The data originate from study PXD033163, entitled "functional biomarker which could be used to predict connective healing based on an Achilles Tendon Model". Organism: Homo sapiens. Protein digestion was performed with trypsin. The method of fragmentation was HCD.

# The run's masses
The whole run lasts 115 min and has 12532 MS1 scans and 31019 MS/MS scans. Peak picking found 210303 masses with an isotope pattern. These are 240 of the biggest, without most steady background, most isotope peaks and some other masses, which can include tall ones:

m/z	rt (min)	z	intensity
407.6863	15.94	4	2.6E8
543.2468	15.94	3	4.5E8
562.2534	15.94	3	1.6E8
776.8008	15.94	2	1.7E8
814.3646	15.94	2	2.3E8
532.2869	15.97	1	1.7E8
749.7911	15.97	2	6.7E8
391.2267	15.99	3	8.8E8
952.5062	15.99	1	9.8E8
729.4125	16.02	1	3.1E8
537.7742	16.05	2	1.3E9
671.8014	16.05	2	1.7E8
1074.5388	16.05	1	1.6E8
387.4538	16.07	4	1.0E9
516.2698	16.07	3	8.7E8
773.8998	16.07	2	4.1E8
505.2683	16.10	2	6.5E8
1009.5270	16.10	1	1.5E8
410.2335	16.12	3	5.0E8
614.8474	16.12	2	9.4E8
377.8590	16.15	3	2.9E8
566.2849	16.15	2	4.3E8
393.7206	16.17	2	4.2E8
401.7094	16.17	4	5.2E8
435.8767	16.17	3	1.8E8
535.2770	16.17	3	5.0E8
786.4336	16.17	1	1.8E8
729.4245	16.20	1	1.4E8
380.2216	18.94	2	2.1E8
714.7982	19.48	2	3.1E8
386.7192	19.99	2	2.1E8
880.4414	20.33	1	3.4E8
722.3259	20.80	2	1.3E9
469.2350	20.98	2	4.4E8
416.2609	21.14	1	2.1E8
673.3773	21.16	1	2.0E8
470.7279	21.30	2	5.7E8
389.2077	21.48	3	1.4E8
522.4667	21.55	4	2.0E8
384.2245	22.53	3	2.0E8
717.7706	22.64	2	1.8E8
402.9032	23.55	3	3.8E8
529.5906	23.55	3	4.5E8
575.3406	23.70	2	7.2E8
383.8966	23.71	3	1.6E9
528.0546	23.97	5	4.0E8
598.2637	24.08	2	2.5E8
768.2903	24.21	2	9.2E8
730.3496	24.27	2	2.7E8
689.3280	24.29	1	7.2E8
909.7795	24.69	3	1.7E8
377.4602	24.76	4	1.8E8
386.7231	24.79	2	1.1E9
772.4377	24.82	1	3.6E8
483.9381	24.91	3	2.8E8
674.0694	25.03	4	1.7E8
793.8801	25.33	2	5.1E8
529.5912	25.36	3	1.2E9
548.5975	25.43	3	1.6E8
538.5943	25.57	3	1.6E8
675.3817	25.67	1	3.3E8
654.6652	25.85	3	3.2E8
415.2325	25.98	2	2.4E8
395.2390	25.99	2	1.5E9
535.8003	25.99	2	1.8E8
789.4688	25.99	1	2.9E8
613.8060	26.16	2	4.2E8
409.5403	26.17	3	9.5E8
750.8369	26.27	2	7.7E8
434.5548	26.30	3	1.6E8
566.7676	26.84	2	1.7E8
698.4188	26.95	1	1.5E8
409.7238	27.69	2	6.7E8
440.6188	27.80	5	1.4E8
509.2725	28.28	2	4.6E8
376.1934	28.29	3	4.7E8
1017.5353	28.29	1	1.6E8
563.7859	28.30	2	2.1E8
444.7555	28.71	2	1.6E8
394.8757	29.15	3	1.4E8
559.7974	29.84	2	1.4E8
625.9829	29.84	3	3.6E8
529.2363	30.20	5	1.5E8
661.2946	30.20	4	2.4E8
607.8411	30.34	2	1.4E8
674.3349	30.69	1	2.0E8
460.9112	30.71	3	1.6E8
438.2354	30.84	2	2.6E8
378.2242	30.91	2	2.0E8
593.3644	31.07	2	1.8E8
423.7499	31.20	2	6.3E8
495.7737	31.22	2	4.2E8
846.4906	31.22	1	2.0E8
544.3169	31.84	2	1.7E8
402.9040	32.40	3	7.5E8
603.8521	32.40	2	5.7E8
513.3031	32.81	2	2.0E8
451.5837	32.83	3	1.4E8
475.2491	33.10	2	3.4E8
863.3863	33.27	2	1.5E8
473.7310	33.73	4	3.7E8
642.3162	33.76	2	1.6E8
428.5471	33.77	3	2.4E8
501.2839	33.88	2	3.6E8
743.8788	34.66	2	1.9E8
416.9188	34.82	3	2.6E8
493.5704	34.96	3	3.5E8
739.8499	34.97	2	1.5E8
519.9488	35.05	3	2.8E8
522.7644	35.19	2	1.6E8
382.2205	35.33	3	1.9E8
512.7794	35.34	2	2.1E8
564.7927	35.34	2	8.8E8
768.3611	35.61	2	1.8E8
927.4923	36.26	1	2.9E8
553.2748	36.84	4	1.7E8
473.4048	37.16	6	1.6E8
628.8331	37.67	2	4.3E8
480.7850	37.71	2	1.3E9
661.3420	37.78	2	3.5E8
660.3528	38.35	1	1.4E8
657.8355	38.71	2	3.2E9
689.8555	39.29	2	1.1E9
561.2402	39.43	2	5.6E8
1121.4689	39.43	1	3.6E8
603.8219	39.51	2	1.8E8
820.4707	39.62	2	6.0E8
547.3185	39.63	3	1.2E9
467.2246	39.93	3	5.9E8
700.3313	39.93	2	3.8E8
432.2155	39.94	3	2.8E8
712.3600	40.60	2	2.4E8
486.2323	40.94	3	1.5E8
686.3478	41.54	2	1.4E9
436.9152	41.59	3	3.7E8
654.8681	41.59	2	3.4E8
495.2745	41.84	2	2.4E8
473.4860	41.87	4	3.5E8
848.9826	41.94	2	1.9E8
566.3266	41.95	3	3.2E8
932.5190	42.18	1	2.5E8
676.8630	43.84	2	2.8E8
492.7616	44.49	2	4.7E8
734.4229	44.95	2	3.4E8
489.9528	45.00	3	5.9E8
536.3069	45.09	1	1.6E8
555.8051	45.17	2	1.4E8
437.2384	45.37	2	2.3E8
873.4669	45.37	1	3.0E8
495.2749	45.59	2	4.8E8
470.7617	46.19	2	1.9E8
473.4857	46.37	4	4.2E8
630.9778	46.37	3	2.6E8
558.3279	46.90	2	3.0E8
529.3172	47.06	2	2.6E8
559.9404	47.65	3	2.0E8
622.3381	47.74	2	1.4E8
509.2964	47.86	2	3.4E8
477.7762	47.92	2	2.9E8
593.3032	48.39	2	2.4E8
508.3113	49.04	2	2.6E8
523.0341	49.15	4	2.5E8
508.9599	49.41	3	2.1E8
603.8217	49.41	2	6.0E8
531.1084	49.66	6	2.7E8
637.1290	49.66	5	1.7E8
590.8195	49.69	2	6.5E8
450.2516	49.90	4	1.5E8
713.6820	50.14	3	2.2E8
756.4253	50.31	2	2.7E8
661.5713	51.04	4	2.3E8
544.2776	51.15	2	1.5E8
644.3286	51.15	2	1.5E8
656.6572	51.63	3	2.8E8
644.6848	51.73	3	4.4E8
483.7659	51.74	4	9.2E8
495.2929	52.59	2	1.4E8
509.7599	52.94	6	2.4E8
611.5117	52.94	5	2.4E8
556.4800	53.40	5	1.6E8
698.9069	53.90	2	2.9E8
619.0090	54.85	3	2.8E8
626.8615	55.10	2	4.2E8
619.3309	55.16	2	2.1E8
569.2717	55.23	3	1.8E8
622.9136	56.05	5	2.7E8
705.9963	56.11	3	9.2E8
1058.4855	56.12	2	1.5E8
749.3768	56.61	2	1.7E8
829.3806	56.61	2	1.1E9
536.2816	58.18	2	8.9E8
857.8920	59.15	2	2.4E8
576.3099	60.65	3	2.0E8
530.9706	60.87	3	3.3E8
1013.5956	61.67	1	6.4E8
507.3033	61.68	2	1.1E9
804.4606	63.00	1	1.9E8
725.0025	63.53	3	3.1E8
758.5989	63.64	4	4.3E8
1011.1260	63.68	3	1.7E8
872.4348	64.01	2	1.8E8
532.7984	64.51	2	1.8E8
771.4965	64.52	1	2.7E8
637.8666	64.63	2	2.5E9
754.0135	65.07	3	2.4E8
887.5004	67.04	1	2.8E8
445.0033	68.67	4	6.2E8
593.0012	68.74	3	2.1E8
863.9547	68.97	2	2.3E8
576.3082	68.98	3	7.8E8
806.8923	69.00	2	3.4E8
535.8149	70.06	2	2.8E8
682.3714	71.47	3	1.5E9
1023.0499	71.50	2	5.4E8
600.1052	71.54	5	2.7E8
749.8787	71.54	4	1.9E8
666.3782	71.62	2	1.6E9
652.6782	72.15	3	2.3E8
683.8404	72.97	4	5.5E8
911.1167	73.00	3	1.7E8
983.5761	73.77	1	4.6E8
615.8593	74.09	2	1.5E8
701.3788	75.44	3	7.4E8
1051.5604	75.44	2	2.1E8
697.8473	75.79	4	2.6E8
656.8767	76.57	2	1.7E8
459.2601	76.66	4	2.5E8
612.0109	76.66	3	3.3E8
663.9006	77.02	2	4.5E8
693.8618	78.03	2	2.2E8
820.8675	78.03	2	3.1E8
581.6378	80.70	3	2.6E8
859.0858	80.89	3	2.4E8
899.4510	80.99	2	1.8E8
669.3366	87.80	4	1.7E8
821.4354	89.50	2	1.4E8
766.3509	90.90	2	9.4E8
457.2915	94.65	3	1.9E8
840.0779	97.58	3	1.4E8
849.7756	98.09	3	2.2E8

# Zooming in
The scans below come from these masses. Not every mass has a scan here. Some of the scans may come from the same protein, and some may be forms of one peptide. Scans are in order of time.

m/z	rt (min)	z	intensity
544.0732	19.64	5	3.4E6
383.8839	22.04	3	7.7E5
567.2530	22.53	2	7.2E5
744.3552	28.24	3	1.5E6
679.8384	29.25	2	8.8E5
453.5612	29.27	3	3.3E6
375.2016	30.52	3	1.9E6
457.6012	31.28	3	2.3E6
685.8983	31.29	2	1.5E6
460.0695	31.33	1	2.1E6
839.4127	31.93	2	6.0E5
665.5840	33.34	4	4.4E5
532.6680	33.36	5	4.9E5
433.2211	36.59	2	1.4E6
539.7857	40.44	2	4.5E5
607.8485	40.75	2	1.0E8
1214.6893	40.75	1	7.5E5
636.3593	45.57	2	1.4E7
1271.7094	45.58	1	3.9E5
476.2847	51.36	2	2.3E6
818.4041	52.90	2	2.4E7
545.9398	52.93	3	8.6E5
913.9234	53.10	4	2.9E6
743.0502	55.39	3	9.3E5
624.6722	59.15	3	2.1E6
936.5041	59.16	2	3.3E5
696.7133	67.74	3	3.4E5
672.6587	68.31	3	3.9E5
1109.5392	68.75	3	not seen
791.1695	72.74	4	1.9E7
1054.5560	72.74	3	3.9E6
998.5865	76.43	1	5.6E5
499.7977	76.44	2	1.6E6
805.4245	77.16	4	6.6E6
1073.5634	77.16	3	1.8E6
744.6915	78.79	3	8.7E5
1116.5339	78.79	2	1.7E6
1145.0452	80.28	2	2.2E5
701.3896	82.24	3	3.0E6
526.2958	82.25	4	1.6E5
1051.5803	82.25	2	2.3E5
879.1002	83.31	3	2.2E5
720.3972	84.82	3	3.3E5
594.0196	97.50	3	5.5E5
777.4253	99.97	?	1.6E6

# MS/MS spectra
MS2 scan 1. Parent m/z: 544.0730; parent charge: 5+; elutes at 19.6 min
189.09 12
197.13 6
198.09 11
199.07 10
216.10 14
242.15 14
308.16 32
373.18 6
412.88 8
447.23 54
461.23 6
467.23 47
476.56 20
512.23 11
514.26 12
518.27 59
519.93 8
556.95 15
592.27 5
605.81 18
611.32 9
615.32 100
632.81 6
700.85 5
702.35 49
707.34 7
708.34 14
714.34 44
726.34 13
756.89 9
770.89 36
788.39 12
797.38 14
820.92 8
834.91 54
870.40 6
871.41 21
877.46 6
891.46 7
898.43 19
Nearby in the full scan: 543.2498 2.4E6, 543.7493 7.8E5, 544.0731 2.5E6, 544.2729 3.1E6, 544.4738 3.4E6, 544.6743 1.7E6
Leading candidate: unidentified

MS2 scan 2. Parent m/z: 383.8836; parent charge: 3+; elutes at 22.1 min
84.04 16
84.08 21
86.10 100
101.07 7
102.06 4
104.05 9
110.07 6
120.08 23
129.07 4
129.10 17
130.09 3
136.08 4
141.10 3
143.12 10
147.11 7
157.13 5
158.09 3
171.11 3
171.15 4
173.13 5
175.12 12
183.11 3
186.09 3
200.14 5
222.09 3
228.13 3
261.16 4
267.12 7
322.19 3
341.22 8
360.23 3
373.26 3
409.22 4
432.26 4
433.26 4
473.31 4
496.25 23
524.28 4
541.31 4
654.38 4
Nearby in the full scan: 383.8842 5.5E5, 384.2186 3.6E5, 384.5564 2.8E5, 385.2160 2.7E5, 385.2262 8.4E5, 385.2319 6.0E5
Leading candidate: KNLQGISSFR
Confidence in the match: 99%
Alternative assignments: none found
Fragment assignments: imm Q-NH3 = 84.04, imm K-NH3 = 84.08, imm L/I = 86.10, imm Q = 101.07, imm F = 120.08, int GI-CO = 143.12, y(1)-NH3 = 158.09, int GI = 171.11, y(1) = 175.12, int QG = 186.09, int NL-CO = 200.14, int NL = 228.13, y(2) = 322.19, y(3) = 409.22, y(4) = 496.25, b(5)-NH3 = 524.28, b(5) = 541.31

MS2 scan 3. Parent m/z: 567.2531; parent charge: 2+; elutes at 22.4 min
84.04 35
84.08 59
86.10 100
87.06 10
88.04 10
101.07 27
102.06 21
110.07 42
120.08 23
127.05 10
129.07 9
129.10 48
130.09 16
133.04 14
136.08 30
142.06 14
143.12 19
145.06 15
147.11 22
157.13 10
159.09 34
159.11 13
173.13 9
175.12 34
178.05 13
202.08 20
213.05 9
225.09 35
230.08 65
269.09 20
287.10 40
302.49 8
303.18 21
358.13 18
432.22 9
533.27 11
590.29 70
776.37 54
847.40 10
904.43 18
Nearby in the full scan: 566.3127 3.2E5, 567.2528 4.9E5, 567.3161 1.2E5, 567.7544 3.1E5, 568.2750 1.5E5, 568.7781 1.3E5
Leading candidate: [Carbamidomethyl]-DGGAWGTEQR
Confidence in the match: 60%
Alternative assignments: D[Carbamidomethyl]GGAWGTEQR (confidence 10%)
Fragment assignments for the leading candidate: imm E-H2O = 84.04, imm D = 88.04, imm Q = 101.07, imm E = 102.06, int GA = 129.07, a(1) = 145.06, imm W = 159.09, y(1) = 175.12, a(2) = 202.08, b(2) = 230.08, b(3)-H2O = 269.09, b(3) = 287.10, y(2) = 303.18, b(4) = 358.13, y(3) = 432.22, y(4) = 533.27, y(5) = 590.29, y(6) = 776.37, y(7) = 847.40, y(8) = 904.43

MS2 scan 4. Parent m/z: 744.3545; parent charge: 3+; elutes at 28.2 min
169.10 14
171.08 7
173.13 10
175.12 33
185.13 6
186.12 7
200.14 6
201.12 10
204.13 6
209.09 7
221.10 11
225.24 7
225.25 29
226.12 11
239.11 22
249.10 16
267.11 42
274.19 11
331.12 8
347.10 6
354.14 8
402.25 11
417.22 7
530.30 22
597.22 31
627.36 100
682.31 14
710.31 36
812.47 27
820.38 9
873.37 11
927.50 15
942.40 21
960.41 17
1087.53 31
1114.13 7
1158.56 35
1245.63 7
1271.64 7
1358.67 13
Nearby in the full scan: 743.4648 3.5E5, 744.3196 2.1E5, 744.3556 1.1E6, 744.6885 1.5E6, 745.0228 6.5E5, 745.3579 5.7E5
Leading candidate: HESENLYSIAC[Carbamidomethyl]DK[Carbamidomethyl]PQQVR
Confidence in the match: 75%
Alternative assignments: none found
Fragment assignments: int SI-CO = 173.13, y(1) = 175.12, int IA = 185.13, int SI = 201.12, int PQ = 226.12, a(2) = 239.11, b(2)-H2O = 249.10, b(2) = 267.11, y(2) = 274.19, int SEN = 331.12, int AC[Carbamidomethyl]D = 347.10, b(3) = 354.14, y(3) = 402.25, y(4) = 530.30, b(5) = 597.22, y(5) = 627.36, a(6) = 682.31, b(6) = 710.31, y(6) = 812.47, b(7) = 873.37, y(7) = 927.50, b(8)-H2O = 942.40, b(8) = 960.41, y(8) = 1087.53, y(9) = 1158.56, y(10) = 1271.64

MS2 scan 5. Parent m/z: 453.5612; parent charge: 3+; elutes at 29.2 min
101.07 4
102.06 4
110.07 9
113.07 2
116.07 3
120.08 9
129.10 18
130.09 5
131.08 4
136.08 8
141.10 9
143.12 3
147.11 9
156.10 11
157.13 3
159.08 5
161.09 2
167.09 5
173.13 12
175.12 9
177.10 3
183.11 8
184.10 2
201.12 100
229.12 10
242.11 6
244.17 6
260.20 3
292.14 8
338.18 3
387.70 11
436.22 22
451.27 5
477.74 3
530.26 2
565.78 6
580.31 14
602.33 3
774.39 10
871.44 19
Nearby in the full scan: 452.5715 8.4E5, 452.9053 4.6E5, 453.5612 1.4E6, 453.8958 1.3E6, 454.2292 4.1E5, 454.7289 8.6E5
Leading candidate: DIASTPH[Carbamidomethyl]ELYR
Confidence in the match: 90%
Alternative assignments: none found
Fragment assignments: imm E = 102.06, imm H = 110.07, int AS-CO = 131.08, imm Y = 136.08, int AS = 159.08, y(1) = 175.12, a(2) = 201.12, b(2) = 229.12, int PH[Carbamidomethyl] = 292.14, y(2) = 338.18, y(5) 2+ = 387.70, y(6) 2+ = 436.22, y(3) = 451.27, y(7)-H2O 2+ = 477.74, y(8) 2+ = 530.26, y(9) 2+ = 565.78, y(4) = 580.31, y(5) = 774.39, y(6) = 871.44

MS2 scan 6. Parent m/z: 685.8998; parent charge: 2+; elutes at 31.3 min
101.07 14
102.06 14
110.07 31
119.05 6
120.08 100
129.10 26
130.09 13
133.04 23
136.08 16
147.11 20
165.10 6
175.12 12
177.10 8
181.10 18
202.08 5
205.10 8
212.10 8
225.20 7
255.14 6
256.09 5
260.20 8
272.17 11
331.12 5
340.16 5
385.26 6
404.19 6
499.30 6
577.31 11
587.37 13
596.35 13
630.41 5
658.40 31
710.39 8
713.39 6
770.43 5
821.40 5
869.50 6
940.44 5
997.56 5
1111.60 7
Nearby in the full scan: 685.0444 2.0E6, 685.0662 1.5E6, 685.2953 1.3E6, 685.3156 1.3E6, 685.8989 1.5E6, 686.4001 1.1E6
Leading candidate: RLFAVAPNQNLK
Confidence in the match: 99%
Alternative assignments: none found
Fragment assignments: imm Q = 101.07, imm F = 120.08, y(1)-H2O = 129.10, y(1)-NH3 = 130.09, y(1) = 147.11, int PN = 212.10, y(2) = 260.20, int PNQ = 340.16, b(5) = 587.37, a(6) = 630.41, b(6) = 658.40, y(6) = 713.39, b(8) = 869.50, b(9) = 997.56, b(10) = 1111.60

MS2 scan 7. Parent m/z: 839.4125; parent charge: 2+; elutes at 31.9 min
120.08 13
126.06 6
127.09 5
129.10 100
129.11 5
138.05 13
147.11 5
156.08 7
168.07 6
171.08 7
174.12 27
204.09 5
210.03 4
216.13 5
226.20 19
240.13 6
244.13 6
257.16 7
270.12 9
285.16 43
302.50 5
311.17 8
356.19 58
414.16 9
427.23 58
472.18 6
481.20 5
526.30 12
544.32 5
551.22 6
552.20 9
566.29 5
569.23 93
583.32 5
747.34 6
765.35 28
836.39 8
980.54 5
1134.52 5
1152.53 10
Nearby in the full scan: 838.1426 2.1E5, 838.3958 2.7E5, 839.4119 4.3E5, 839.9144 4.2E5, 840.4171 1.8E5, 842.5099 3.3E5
Leading candidate: [Carbamidomethyl]-VQAAVGTSAAPVPSDNH
Confidence in the match: 75%
Alternative assignments: none found
Fragment assignments: a(1) = 129.10, y(1) = 156.08, int AAP = 240.13, a(2) = 257.16, y(2) = 270.12, b(2) = 285.16, b(3) = 356.19, int PSDN = 414.16, b(4) = 427.23, y(4) = 472.18, b(5) = 526.30, y(5)-H2O = 551.22, y(5)-NH3 = 552.20, b(6)-NH3 = 566.29, y(5) = 569.23, b(6) = 583.32, y(7)-H2O = 747.34, y(7) = 765.35, y(8) = 836.39, y(12)-H2O = 1134.52, y(12) = 1152.53

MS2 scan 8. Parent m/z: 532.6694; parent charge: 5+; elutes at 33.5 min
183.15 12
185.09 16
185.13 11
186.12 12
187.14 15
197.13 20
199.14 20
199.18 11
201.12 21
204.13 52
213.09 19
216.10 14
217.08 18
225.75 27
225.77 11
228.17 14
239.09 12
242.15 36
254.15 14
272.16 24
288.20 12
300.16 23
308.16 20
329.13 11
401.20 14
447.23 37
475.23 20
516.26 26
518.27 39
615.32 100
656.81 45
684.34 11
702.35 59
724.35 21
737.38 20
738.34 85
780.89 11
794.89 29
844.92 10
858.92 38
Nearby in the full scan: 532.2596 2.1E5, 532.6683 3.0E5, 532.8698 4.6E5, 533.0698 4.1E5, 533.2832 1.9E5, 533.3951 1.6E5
Leading candidate: ESRPHSRPYMAYLQIQSPAGQSR
Confidence in the match: 90%
Alternative assignments: none found
Fragment assignments: int SP = 185.09, int QS = 216.10, b(2) = 217.08, int LQ = 242.15, y(6) 2+ = 308.16, y(4) = 447.23, y(5) = 518.27, y(6) = 615.32, b(11) 2+ = 656.81, y(7)-H2O = 684.34, y(7) = 702.35, b(12) 2+ = 738.34, b(13) 2+ = 794.89, b(14) 2+ = 858.92

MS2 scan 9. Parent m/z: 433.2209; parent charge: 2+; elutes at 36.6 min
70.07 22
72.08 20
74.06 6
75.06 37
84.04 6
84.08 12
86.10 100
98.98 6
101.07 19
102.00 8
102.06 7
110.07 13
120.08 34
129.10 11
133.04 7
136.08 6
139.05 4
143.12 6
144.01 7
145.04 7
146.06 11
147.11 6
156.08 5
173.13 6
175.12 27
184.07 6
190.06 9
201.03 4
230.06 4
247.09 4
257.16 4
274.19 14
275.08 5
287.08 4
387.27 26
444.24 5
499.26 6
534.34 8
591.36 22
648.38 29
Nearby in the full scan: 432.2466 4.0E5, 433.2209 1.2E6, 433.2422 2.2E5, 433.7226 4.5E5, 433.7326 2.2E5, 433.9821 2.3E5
Leading candidate: [Carbamidomethyl]-C[Carbamidomethyl]GGFLVR
Confidence in the match: 90%
Alternative assignments: none found
Fragment assignments: imm V = 72.08, imm L/I = 86.10, imm F = 120.08, imm C(cam) = 133.04, y(1) = 175.12, a(1) = 190.06, a(2) = 247.09, y(2)-NH3 = 257.16, y(2) = 274.19, b(2) = 275.08, y(3) = 387.27, y(4) = 534.34, y(5) = 591.36, y(6) = 648.38

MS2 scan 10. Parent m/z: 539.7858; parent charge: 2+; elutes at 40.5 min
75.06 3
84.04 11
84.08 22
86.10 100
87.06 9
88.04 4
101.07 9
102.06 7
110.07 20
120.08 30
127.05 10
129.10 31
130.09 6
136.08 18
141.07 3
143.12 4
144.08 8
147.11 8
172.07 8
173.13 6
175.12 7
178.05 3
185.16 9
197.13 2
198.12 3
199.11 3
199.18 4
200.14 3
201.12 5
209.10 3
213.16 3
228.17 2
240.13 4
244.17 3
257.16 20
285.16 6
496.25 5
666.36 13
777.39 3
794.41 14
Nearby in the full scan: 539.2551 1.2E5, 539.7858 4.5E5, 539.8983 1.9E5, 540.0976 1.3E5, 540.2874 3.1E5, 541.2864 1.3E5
Leading candidate: [Carbamidomethyl]-NLQGISSFR
Confidence in the match: 90%
Alternative assignments: none found
Fragment assignments: imm Q-NH3 = 84.04, imm L/I = 86.10, imm N = 87.06, imm Q = 101.07, imm F = 120.08, a(1) = 144.08, b(1) = 172.07, int IS-CO = 173.13, y(1) = 175.12, int IS = 201.12, a(2) = 257.16, b(2) = 285.16, y(4) = 496.25, y(6) = 666.36, y(7)-NH3 = 777.39, y(7) = 794.41

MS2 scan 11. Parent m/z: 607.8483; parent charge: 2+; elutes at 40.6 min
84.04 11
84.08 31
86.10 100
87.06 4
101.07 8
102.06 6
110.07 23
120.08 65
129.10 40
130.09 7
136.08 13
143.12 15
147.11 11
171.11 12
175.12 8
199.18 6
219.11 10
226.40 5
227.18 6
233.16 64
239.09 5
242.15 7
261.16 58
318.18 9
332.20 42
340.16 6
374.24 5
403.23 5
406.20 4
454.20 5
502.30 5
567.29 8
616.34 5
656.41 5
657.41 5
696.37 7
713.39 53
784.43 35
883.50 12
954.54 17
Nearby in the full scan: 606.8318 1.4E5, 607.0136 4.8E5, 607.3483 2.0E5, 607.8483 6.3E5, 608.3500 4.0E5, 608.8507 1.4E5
Relative to scan 6, the neutral mass is about 156.10 Da lighter. Shared peaks include scan 6's y(1). Moved by the same mass: that scan's b(6) to 502.30 (b(5) here), b(8) to 713.39 (b(7) here).
Leading candidate: LFAVAPNQNLK
Confidence in the match: 99%
Alternative assignments: none found
Fragment assignments: imm Q-NH3 = 84.04, imm K-NH3 = 84.08, imm L/I = 86.10, imm N = 87.06, imm Q = 101.07, imm F = 120.08, y(1)-H2O = 129.10, y(1)-NH3 = 130.09, int AV-CO = 143.12, y(1) = 147.11, int AV = 171.11, int FA = 219.11, a(2) = 233.16, int AVA = 242.15, b(2) = 261.16, int FAV = 318.18, b(3) = 332.20, int PNQ = 340.16, y(3) = 374.24, int PNQN = 454.20, b(5) = 502.30, int PNQNL = 567.29, y(5) = 616.34, b(7)-NH3 = 696.37, b(7) = 713.39, y(7) = 784.43, y(8) = 883.50, y(9) = 954.54

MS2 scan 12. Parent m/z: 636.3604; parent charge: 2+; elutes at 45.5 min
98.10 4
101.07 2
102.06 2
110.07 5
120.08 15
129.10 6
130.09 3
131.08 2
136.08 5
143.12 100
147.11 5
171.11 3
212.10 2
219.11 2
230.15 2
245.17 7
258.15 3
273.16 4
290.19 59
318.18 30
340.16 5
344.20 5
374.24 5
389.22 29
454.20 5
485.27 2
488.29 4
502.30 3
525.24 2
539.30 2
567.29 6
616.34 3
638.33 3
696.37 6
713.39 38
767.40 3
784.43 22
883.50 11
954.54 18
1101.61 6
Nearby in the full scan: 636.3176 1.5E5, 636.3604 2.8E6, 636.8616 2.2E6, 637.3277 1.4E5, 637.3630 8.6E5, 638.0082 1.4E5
Compared with scan 11, the neutral mass is about 57.02 Da heavier. Shared peaks include that scan's y(1), y(3), y(5), y(7), y(8) and y(9). Moved by the same mass: that scan's b(2) to 318.18, b(3) to 389.22.
Leading candidate: [Carbamidomethyl]-LFAVAPNQNLK
Confidence in the match: 90%
Alternative assignments: none found
Fragment assignments: imm Q = 101.07, imm F = 120.08, y(1)-H2O = 129.10, y(1)-NH3 = 130.09, a(1) = 143.12, y(1) = 147.11, b(1) = 171.11, int PN = 212.10, int FA = 219.11, a(2) = 290.19, b(2) = 318.18, int PNQ = 340.16, y(3) = 374.24, b(3) = 389.22, int PNQN = 454.20, y(4)-NH3 = 485.27, b(4) = 488.29, y(4) = 502.30, int PNQNL = 567.29, y(5) = 616.34, y(6)-NH3 = 696.37, y(6) = 713.39, y(7)-NH3 = 767.40, y(7) = 784.43, y(8) = 883.50, y(9) = 954.54, y(10) = 1101.61

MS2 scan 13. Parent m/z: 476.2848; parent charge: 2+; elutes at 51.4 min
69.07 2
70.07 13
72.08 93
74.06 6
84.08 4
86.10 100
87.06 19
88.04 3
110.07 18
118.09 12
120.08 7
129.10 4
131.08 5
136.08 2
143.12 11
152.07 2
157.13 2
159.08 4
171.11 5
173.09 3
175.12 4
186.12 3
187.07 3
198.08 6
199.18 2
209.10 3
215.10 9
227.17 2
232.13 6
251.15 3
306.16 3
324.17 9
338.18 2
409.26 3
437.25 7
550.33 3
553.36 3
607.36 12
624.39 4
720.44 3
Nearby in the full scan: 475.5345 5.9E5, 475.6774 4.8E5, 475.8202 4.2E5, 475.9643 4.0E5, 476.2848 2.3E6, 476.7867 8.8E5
Leading candidate: VSHLLGINV
Confidence in the match: 99%
Alternative assignments: none found
Fragment assignments: imm V = 72.08, imm L/I = 86.10, imm N = 87.06, imm H = 110.07, y(1) = 118.09, int LG-CO = 143.12, int LG = 171.11, int LL-CO = 199.18, y(2)-NH3 = 215.10, int LL = 227.17, y(2) = 232.13, int HL = 251.15, b(3)-H2O = 306.16, b(3) = 324.17, int SHL = 338.18, a(4) = 409.26, b(4) = 437.25, b(5) = 550.33, b(6) = 607.36, b(7) = 720.44

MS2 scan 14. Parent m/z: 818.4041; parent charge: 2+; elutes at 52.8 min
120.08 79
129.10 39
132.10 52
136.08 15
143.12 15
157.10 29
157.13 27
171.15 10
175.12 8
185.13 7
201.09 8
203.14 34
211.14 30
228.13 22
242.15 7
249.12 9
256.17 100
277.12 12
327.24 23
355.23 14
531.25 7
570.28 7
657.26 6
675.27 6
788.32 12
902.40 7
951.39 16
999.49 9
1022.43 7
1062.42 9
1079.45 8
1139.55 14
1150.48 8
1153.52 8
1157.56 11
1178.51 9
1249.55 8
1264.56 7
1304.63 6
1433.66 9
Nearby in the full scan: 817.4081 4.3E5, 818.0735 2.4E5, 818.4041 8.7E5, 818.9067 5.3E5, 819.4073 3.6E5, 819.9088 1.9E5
Leading candidate: VGVVQYSHEGTFEAI
Confidence in the match: 99%
Alternative assignments: none found
Fragment assignments: imm F = 120.08, a(2) = 129.10, y(1) = 132.10, imm Y = 136.08, b(2) = 157.10, y(2)-H2O = 185.13, int EA = 201.09, y(2) = 203.14, int VQ = 228.13, int TF = 249.12, b(3) = 256.17, int FE = 277.12, a(4) = 327.24, b(4) = 355.23, b(11)-H2O 2+ = 570.28, b(9) = 999.49, b(11)-H2O = 1139.55, y(10) = 1153.52, b(11) = 1157.56, y(11)-NH3 = 1264.56, b(12) = 1304.63, b(13) = 1433.66

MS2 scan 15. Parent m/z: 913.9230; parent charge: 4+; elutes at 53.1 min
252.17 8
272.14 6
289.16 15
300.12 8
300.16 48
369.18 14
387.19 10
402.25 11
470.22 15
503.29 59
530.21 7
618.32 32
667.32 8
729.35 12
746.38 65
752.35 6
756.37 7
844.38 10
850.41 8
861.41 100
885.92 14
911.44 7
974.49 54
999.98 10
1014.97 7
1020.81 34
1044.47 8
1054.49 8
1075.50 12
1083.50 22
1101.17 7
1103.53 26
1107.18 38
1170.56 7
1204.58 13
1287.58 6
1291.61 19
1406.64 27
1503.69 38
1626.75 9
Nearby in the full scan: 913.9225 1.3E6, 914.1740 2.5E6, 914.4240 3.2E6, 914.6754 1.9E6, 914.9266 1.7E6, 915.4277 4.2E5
Leading candidate: not identified

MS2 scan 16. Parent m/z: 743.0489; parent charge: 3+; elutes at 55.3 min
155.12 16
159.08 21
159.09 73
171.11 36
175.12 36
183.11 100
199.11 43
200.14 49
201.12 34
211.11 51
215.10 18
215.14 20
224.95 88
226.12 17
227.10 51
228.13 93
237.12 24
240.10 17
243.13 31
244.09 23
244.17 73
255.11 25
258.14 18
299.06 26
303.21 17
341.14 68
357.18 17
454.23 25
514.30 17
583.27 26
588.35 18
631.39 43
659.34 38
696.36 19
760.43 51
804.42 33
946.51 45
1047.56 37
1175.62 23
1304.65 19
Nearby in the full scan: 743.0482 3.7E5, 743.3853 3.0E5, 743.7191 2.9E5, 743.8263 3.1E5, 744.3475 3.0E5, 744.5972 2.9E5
Leading candidate: LNPENLELEQTWETNIRK
Confidence in the match: 99%
Alternative assignments: none found
Fragment assignments: imm W = 159.09, a(2) = 200.14, b(2)-NH3 = 211.11, b(2) = 228.13, y(2) = 303.21, int NPE = 341.14, int ENL = 357.18, b(4) = 454.23, int PENLE = 583.27, y(5) = 631.39, int PENLEL = 696.36, y(6) = 760.43, y(7) = 946.51, y(8) = 1047.56, y(9) = 1175.62, y(10) = 1304.65

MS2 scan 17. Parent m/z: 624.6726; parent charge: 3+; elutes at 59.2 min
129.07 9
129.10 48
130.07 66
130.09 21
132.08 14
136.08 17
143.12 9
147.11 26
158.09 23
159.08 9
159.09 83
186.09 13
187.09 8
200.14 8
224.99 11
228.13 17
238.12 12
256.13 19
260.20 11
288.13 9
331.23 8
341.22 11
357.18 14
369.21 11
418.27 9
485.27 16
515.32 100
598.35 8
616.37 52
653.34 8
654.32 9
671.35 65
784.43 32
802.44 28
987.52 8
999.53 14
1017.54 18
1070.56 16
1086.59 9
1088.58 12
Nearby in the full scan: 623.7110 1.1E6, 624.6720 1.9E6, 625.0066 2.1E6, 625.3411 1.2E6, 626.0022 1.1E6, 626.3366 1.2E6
Leading candidate: QAPVAAVFAGSPQLM[Oxidation]GAIK
Confidence in the match: 90%
Alternative assignments: none found
Fragment assignments: y(1)-H2O = 129.10, y(1)-NH3 = 130.09, y(1) = 147.11, y(2) = 260.20, y(3) = 331.23, b(8) = 784.43, b(11) = 999.53, y(10) = 1017.54, y(11)-H2O = 1070.56, y(11) = 1088.58

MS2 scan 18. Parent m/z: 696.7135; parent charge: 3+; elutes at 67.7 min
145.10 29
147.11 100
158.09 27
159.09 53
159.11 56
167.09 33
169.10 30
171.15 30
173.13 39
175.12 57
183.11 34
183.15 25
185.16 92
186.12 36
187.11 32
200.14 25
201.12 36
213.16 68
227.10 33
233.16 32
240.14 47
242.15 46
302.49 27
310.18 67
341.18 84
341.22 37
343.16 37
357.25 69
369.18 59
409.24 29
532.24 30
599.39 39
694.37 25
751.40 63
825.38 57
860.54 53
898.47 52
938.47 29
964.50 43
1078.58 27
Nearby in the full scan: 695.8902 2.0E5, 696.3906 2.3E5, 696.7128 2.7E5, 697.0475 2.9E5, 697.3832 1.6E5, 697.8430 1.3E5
Leading candidate: VLQPHQNFLLFGADVVYK
Confidence in the match: 99%
Alternative assignments: none found
Fragment assignments: y(1) = 147.11, a(2) = 185.16, b(2) = 213.16, y(2) = 310.18, b(3) = 341.22, int GADV = 343.16, y(3) = 409.24, y(6) = 694.37, y(7) = 751.40, y(8) = 898.47, b(8) = 964.50

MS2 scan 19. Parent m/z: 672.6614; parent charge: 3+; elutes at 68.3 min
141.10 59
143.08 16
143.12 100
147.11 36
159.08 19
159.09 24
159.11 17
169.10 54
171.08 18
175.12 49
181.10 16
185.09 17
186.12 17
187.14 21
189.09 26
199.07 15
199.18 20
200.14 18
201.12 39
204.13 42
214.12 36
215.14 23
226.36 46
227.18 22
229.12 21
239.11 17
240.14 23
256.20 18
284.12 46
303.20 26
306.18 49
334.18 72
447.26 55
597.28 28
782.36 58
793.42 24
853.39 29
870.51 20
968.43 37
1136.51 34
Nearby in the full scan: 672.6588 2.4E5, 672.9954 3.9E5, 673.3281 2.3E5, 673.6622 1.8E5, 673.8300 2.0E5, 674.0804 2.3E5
Leading candidate: [Carbamidomethyl]-LYIFQASPADAGQYVC[Carbamidomethyl]R
Confidence in the match: 70%
Alternative assignments: none found
Fragment assignments: int PA-CO = 141.10, a(1) = 143.12, int AS = 159.08, int PA = 169.10, y(1) = 175.12, int SP = 185.09, int PAD = 284.12, a(2) = 306.18, b(2) = 334.18, b(3) = 447.26, y(4) = 597.28, y(6) = 782.36, b(6) = 793.42, y(7) = 853.39, y(8) = 968.43, y(10) = 1136.51

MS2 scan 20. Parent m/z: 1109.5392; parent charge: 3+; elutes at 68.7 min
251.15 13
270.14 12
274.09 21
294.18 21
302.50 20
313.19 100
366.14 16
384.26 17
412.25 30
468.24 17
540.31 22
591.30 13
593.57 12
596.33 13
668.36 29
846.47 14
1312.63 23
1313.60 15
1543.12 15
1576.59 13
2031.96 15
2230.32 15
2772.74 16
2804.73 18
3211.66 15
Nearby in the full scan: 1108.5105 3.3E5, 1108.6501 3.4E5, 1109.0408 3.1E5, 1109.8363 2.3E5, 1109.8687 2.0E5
Leading candidate: [Carbamidomethyl]-VGVVQYSHEGTFEAIQLDDERIDSLSSFK
Confidence in the match: 40%
Alternative assignments: none found
Fragment assignments: y(2) = 294.18, b(3) = 313.19, a(4) = 384.26, b(4) = 412.25, y(4) = 468.24, b(5) = 540.31, y(10) 2+ = 591.30, y(6) = 668.36, y(23) 2+ = 1312.63

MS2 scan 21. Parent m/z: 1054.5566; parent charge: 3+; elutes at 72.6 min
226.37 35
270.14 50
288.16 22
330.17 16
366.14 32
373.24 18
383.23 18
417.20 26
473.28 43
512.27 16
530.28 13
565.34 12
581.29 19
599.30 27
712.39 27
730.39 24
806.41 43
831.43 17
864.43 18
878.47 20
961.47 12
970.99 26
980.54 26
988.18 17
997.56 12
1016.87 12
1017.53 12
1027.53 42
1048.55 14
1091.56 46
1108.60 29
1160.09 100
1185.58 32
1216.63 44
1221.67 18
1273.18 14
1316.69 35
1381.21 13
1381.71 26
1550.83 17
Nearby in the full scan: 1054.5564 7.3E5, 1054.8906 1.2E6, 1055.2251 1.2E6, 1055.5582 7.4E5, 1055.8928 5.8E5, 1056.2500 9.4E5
Leading candidate: LSSLESLLHQLTLDQAARPQETQEGLQR
Confidence in the match: 99%
Alternative assignments: none found
Fragment assignments: b(3)-H2O = 270.14, b(3) = 288.16, int SLE = 330.17, b(4)-H2O = 383.23, int SSLE = 417.20, y(4) = 473.28, b(5)-H2O = 512.27, b(5) = 530.28, b(6)-H2O = 599.30, b(7)-H2O = 712.39, b(7) = 730.39, y(14) 2+ = 806.41, y(7) = 831.43, y(17) 2+ = 970.99, b(9) = 980.54, y(18) 2+ = 1027.53, precursor-H2O 3+ = 1048.55, y(19) 2+ = 1091.56, b(10) = 1108.60, y(20) 2+ = 1160.09, y(10) = 1185.58, b(22) 2+ = 1216.63, b(11) = 1221.67, y(22) 2+ = 1273.18, y(23) 2+ = 1316.69, y(24) 2+ = 1381.21, y(24) 2+ 13C = 1381.71, b(14) = 1550.83

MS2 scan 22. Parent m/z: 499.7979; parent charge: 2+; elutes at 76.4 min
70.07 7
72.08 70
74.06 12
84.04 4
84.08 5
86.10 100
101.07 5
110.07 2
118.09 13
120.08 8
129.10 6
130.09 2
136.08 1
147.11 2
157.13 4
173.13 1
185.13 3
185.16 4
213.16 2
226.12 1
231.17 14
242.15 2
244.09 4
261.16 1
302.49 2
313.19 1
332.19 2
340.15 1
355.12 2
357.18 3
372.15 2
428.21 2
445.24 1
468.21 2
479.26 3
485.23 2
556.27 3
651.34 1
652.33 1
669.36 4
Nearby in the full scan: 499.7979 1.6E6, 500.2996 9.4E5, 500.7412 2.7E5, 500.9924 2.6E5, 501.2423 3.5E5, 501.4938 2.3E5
Leading candidate: ALQDQLVLV
Confidence in the match: 99%
Alternative assignments: none found
Fragment assignments: imm V = 72.08, imm Q-NH3 = 84.04, imm L/I = 86.10, imm Q = 101.07, y(1) = 118.09, a(2) = 157.13, b(2) = 185.13, y(2)-H2O = 213.16, y(2) = 231.17, int LQ = 242.15, int QD = 244.09, b(3) = 313.19, int LQD = 357.18, int QDQ = 372.15, b(4) = 428.21, int LQDQ = 485.23, b(5) = 556.27, b(6)-H2O = 651.34, b(6)-NH3 = 652.33, b(6) = 669.36

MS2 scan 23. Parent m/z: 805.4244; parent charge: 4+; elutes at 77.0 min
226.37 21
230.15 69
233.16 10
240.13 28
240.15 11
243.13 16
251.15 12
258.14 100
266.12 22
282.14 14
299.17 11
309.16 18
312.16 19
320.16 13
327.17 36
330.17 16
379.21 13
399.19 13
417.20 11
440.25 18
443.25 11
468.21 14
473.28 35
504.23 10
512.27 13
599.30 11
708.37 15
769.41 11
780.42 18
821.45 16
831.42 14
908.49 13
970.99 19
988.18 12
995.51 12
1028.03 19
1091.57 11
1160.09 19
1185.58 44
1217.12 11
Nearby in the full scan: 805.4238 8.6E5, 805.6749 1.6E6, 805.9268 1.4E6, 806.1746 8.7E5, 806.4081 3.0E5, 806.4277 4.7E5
Leading candidate: [Carbamidomethyl]-LSSLESLLHQLTLDQAARPQETQEGLQR
Confidence in the match: 40%
Alternative assignments: none found
Fragment assignments: a(2) = 230.15, b(2)-H2O = 240.13, int LE = 243.13, int LH = 251.15, b(2) = 258.14, int HQ = 266.12, int GLQ = 299.17, int SLE-H2O = 312.16, b(3)-H2O = 327.17, int SLE = 330.17, int LHQ = 379.21, int SSLE = 417.20, b(4)-H2O = 440.25, int LESL = 443.25, y(4) = 473.28, b(7)-H2O = 769.41, y(7) = 831.42, y(17) 2+ = 970.99, y(19) 2+ = 1091.57, y(20) 2+ = 1160.09, y(10) = 1185.58

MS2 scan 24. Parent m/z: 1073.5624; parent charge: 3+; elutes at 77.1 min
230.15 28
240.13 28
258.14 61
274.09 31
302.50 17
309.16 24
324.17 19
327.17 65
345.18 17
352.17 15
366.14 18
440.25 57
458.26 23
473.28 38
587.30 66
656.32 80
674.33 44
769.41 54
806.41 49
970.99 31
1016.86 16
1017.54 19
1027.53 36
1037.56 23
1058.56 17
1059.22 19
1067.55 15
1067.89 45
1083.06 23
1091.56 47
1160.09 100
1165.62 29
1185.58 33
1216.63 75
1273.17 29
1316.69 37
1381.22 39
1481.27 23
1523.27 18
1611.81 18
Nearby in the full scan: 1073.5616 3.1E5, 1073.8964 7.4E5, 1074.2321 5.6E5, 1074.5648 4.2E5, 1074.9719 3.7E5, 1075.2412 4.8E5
Leading candidate: [Carbamidomethyl]-LSSLESLLHQLTLDQAARPQETQEGLQR
Confidence in the match: 40%
Alternative assignments: none found
Fragment assignments: a(2) = 230.15, b(2)-H2O = 240.13, b(2) = 258.14, b(3)-H2O = 327.17, b(3) = 345.18, b(4)-H2O = 440.25, b(4) = 458.26, y(4) = 473.28, b(5) = 587.30, b(6)-H2O = 656.32, b(6) = 674.33, b(7)-H2O = 769.41, y(14) 2+ = 806.41, y(17) 2+ = 970.99, y(27) 3+ = 1016.86, b(18) 2+ = 1017.54, y(18) 2+ = 1027.53, b(9) = 1037.56, precursor-H2O 3+ = 1067.55, precursor-NH3 3+ = 1067.89, y(19)-NH3 2+ = 1083.06, y(19) 2+ = 1091.56, y(20) 2+ = 1160.09, b(10) = 1165.62, y(10) = 1185.58, y(21) 2+ = 1216.63, y(22) 2+ = 1273.17, y(23) 2+ = 1316.69, y(24) 2+ = 1381.22, y(26) 2+ = 1481.27, y(14) = 1611.81

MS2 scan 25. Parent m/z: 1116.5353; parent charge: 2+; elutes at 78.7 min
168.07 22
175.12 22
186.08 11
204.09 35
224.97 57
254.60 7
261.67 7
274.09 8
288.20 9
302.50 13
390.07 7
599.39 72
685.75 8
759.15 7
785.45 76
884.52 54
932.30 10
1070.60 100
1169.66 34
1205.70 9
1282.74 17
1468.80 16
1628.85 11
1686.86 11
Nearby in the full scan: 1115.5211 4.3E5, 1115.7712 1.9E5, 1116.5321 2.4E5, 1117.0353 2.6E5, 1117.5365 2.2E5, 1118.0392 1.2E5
Leading candidate: SGEGDTGC[Carbamidomethyl]GELVWVGEPLTLR
Confidence in the match: 99%
Alternative assignments: none found
Fragment assignments: y(1) = 175.12, y(2) = 288.20, y(5) = 599.39, y(7) = 785.45, y(8) = 884.52, b(10)-H2O = 932.30, y(9) = 1070.60, y(10) = 1169.66, y(11) = 1282.74, y(13) = 1468.80, y(14) = 1628.85

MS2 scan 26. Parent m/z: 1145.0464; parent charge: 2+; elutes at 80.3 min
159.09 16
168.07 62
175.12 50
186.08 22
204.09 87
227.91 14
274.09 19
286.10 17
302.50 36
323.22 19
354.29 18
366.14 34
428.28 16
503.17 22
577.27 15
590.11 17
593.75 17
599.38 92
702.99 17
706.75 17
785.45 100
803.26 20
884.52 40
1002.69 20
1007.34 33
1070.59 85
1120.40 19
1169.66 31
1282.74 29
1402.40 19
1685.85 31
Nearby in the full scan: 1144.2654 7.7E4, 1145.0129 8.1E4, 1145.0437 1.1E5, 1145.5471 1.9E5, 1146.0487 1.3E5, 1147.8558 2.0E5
Leading candidate: [Carbamidomethyl]-SGEGDTGC[Carbamidomethyl]GELVWVGEPLTLR
Confidence in the match: 30%
Alternative assignments: none found
Fragment assignments: imm W = 159.09, y(1) = 175.12, b(5) = 503.17, y(5) = 599.38, y(7) = 785.45, b(8)-H2O = 803.26, y(8) = 884.52, b(10) = 1007.34, y(9) = 1070.59, b(11) = 1120.40, y(10) = 1169.66, y(11) = 1282.74, y(15) = 1685.85

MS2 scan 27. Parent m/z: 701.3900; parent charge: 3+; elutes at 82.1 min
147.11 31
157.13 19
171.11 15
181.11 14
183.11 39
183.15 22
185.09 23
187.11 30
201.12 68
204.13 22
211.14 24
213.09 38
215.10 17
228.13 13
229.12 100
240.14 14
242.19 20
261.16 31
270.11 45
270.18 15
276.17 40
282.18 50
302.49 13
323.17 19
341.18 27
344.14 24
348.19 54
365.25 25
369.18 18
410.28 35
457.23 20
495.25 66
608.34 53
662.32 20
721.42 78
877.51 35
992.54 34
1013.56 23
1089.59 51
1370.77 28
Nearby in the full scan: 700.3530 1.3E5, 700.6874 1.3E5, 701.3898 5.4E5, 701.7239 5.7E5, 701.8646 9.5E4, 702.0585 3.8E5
Leading candidate: LDVEFKPLAPDGVLLFSGGK
Confidence in the match: 99%
Alternative assignments: none found
Fragment assignments: y(1) = 147.11, int PL-CO = 183.15, int PD-CO = 185.09, y(2)-NH3 = 187.11, a(2) = 201.12, y(2) = 204.13, int PL = 211.14, int PD = 213.09, int DV = 215.10, b(2) = 229.12, y(3) = 261.16, int PDG = 270.11, int GVL = 270.18, int FK = 276.17, int PLA = 282.18, int DVE = 344.14, y(4) = 348.19, int PDGV = 369.18, int KPLA = 410.28, b(4) = 457.23, y(5) = 495.25, y(6) = 608.34, y(7) = 721.42, y(9) = 877.51, y(10) = 992.54, b(9) = 1013.56, y(11) = 1089.59, y(14) = 1370.77

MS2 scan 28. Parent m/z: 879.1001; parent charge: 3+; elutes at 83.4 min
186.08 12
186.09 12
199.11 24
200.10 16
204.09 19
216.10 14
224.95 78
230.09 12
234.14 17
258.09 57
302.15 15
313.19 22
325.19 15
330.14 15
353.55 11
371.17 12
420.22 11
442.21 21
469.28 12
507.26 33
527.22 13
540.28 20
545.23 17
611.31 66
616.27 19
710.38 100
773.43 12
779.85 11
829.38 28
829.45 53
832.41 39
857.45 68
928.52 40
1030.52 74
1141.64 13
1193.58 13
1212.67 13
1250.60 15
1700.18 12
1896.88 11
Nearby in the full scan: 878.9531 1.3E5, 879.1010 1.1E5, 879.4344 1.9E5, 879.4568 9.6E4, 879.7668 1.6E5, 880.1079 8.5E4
Leading candidate: [Carbamidomethyl]-VPAGSAAVFPC[Carbamidomethyl]IASGYPTPDISWSK
Confidence in the match: 75%
Alternative assignments: none found
Fragment assignments: int PT = 199.11, int AGS = 216.10, int PC[Carbamidomethyl]-CO = 230.09, y(2) = 234.14, int PC[Carbamidomethyl] = 258.09, b(3) = 325.19, int PC[Carbamidomethyl]I = 371.17, y(3) = 420.22, int PC[Carbamidomethyl]IA = 442.21, y(4) = 507.26, b(6) = 540.28, b(7) = 611.31, b(8) = 710.38, a(9) = 829.45, y(7) = 832.41, b(9) = 857.45, y(9) = 1030.52, y(10) = 1193.58, y(11) = 1250.60

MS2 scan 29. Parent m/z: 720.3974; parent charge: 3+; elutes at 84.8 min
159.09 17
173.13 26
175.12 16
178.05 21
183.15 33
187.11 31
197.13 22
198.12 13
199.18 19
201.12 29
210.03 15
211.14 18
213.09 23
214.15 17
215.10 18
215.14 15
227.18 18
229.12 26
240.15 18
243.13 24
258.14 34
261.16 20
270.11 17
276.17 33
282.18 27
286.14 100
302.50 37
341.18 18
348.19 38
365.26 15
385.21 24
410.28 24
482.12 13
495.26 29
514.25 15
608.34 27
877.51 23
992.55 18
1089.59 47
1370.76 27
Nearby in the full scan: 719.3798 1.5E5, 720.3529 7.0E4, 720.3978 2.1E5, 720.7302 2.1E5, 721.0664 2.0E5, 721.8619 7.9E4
Against scan 27, the neutral mass is about 57.02 Da heavier. Shared peaks include scan 27's y(3), y(4), y(5), y(6), y(9), y(10), y(11) and y(14). Moved by the same mass: scan 27's b(2) to 286.14, b(4) to 514.25.
Leading candidate: [Carbamidomethyl]-LDVEFKPLAPDGVLLFSGGK
Confidence in the match: 70%
Alternative assignments: none found
Fragment assignments: int PL-CO = 183.15, y(2)-NH3 = 187.11, int LL-CO = 199.18, int VE-CO = 201.12, int PL = 211.14, int PD = 213.09, int DV = 215.10, int LL = 227.18, int VE = 229.12, a(2) = 258.14, y(3) = 261.16, int PDG = 270.11, int FK = 276.17, int PLA = 282.18, b(2) = 286.14, y(4) = 348.19, b(3) = 385.21, int KPLA = 410.28, y(5) = 495.26, b(4) = 514.25, y(6) = 608.34, y(9) = 877.51, y(10) = 992.55, y(11) = 1089.59, y(14) = 1370.76

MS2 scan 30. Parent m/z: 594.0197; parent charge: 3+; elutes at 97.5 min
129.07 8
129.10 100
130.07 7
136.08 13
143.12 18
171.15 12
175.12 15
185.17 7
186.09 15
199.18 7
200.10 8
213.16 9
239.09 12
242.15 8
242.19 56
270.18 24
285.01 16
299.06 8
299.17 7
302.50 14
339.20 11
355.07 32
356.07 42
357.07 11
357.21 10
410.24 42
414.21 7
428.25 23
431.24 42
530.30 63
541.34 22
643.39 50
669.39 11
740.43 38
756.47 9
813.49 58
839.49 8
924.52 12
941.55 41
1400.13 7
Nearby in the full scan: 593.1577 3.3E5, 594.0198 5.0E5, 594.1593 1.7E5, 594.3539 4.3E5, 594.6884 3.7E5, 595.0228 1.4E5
Leading candidate: [Carbamidomethyl]-VLSALQAVQGLLVAQGR
Confidence in the match: 70%
Alternative assignments: none found
Fragment assignments: a(1) = 129.10, y(1) = 175.12, int LV-CO = 185.17, int QG = 186.09, int QA = 200.10, int LV = 213.16, int LQ = 242.15, a(2) = 242.19, b(2) = 270.18, int QAV = 299.17, b(3)-H2O = 339.20, b(3) = 357.21, b(4)-H2O = 410.24, y(4)-NH3 = 414.21, b(4) = 428.25, y(4) = 431.24, y(5) = 530.30, b(5) = 541.34, y(6) = 643.39, b(6) = 669.39, b(7) = 740.43, y(7) = 756.47, y(8) = 813.49, b(8) = 839.49, y(9)-NH3 = 924.52, y(9) = 941.55

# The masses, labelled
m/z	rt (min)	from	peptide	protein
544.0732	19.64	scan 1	unknown	-
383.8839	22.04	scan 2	KNLQGISSFR	COL6A2
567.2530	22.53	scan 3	[Carbamidomethyl]-DGGAWGTEQR (uncertain)	LGALS1, if the peptide is right
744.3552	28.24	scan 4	HESENLYSIAC[Carbamidomethyl]DK[Carbamidomethyl]PQQVR (uncertain)	COL6A2, if the peptide is right
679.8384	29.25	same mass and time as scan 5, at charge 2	DIASTPH[Carbamidomethyl]ELYR	COL6A2
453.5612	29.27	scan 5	DIASTPH[Carbamidomethyl]ELYR	COL6A2
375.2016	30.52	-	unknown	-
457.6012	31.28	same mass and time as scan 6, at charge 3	RLFAVAPNQNLK	COL6A2
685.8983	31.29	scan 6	RLFAVAPNQNLK	COL6A2
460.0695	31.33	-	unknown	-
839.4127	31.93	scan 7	[Carbamidomethyl]-VQAAVGTSAAPVPSDNH (uncertain)	APOE, if the peptide is right
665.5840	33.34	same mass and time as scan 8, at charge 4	ESRPHSRPYMAYLQIQSPAGQSR	CTSG
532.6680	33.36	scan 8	ESRPHSRPYMAYLQIQSPAGQSR	CTSG
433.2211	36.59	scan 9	[Carbamidomethyl]-C[Carbamidomethyl]GGFLVR	CTSG
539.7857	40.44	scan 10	[Carbamidomethyl]-NLQGISSFR	COL6A2
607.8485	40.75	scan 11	LFAVAPNQNLK	COL6A2
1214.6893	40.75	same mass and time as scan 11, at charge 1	LFAVAPNQNLK	COL6A2
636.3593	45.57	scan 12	[Carbamidomethyl]-LFAVAPNQNLK	COL6A2
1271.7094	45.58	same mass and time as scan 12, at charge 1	[Carbamidomethyl]-LFAVAPNQNLK	COL6A2
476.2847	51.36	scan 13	VSHLLGINV	MYH9
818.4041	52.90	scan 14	VGVVQYSHEGTFEAI	COL6A2
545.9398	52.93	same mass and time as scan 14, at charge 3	VGVVQYSHEGTFEAI	COL6A2
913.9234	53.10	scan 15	unknown	-
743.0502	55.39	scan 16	LNPENLELEQTWETNIRK	MYOC
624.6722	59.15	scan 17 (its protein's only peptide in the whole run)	QAPVAAVFAGSPQLM[Oxidation]GAIK	DPY19L4 (rests on one peptide)
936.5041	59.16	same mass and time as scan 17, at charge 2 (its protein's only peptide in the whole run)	QAPVAAVFAGSPQLM[Oxidation]GAIK	DPY19L4 (rests on one peptide)
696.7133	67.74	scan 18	VLQPHQNFLLFGADVVYK	BPI
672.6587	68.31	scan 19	[Carbamidomethyl]-LYIFQASPADAGQYVC[Carbamidomethyl]R (uncertain)	HSPG2, if the peptide is right
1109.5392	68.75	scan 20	[Carbamidomethyl]-VGVVQYSHEGTFEAIQLDDERIDSLSSFK (only a guess)	COL6A2, if the peptide is right
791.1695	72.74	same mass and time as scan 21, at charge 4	LSSLESLLHQLTLDQAARPQETQEGLQR	MYOC
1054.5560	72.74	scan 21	LSSLESLLHQLTLDQAARPQETQEGLQR	MYOC
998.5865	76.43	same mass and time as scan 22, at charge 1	ALQDQLVLV	AGT
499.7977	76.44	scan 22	ALQDQLVLV	AGT
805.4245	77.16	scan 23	[Carbamidomethyl]-LSSLESLLHQLTLDQAARPQETQEGLQR (only a guess)	MYOC, if the peptide is right
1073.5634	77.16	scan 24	[Carbamidomethyl]-LSSLESLLHQLTLDQAARPQETQEGLQR (only a guess)	MYOC, if the peptide is right
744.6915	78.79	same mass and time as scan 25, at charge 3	SGEGDTGC[Carbamidomethyl]GELVWVGEPLTLR	MYOC
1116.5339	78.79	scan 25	SGEGDTGC[Carbamidomethyl]GELVWVGEPLTLR	MYOC
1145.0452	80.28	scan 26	[Carbamidomethyl]-SGEGDTGC[Carbamidomethyl]GELVWVGEPLTLR (only a guess)	MYOC, if the peptide is right
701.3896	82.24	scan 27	LDVEFKPLAPDGVLLFSGGK	HSPG2
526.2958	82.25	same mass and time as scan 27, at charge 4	LDVEFKPLAPDGVLLFSGGK	HSPG2
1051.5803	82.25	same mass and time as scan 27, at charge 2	LDVEFKPLAPDGVLLFSGGK	HSPG2
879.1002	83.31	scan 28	[Carbamidomethyl]-VPAGSAAVFPC[Carbamidomethyl]IASGYPTPDISWSK (uncertain)	HSPG2, if the peptide is right
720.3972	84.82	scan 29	[Carbamidomethyl]-LDVEFKPLAPDGVLLFSGGK (uncertain)	HSPG2, if the peptide is right
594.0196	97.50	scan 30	[Carbamidomethyl]-VLSALQAVQGLLVAQGR (uncertain)	AGT, if the peptide is right
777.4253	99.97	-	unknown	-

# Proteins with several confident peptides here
- Scans 2, 5, 6, 10, 11, 12 and 14: 6 peptides of Collagen alpha-2(VI) chain (COL6A2, P12110). These scans cover residues 120-129, 186-197, 203-213 and 660-674 of its 1019 residues. Scans 4 and 20 may belong here too.
- Scans 8 and 9: 2 peptides of Cathepsin G (CTSG, P08311). These scans cover residues 26-55 of its 255 residues.
- Scans 16, 21 and 25: 3 peptides of Myocilin (MYOC, Q99972). These scans cover residues 92-119, 238-258 and 406-423 of its 504 residues. Scans 23, 24 and 26 may belong here too.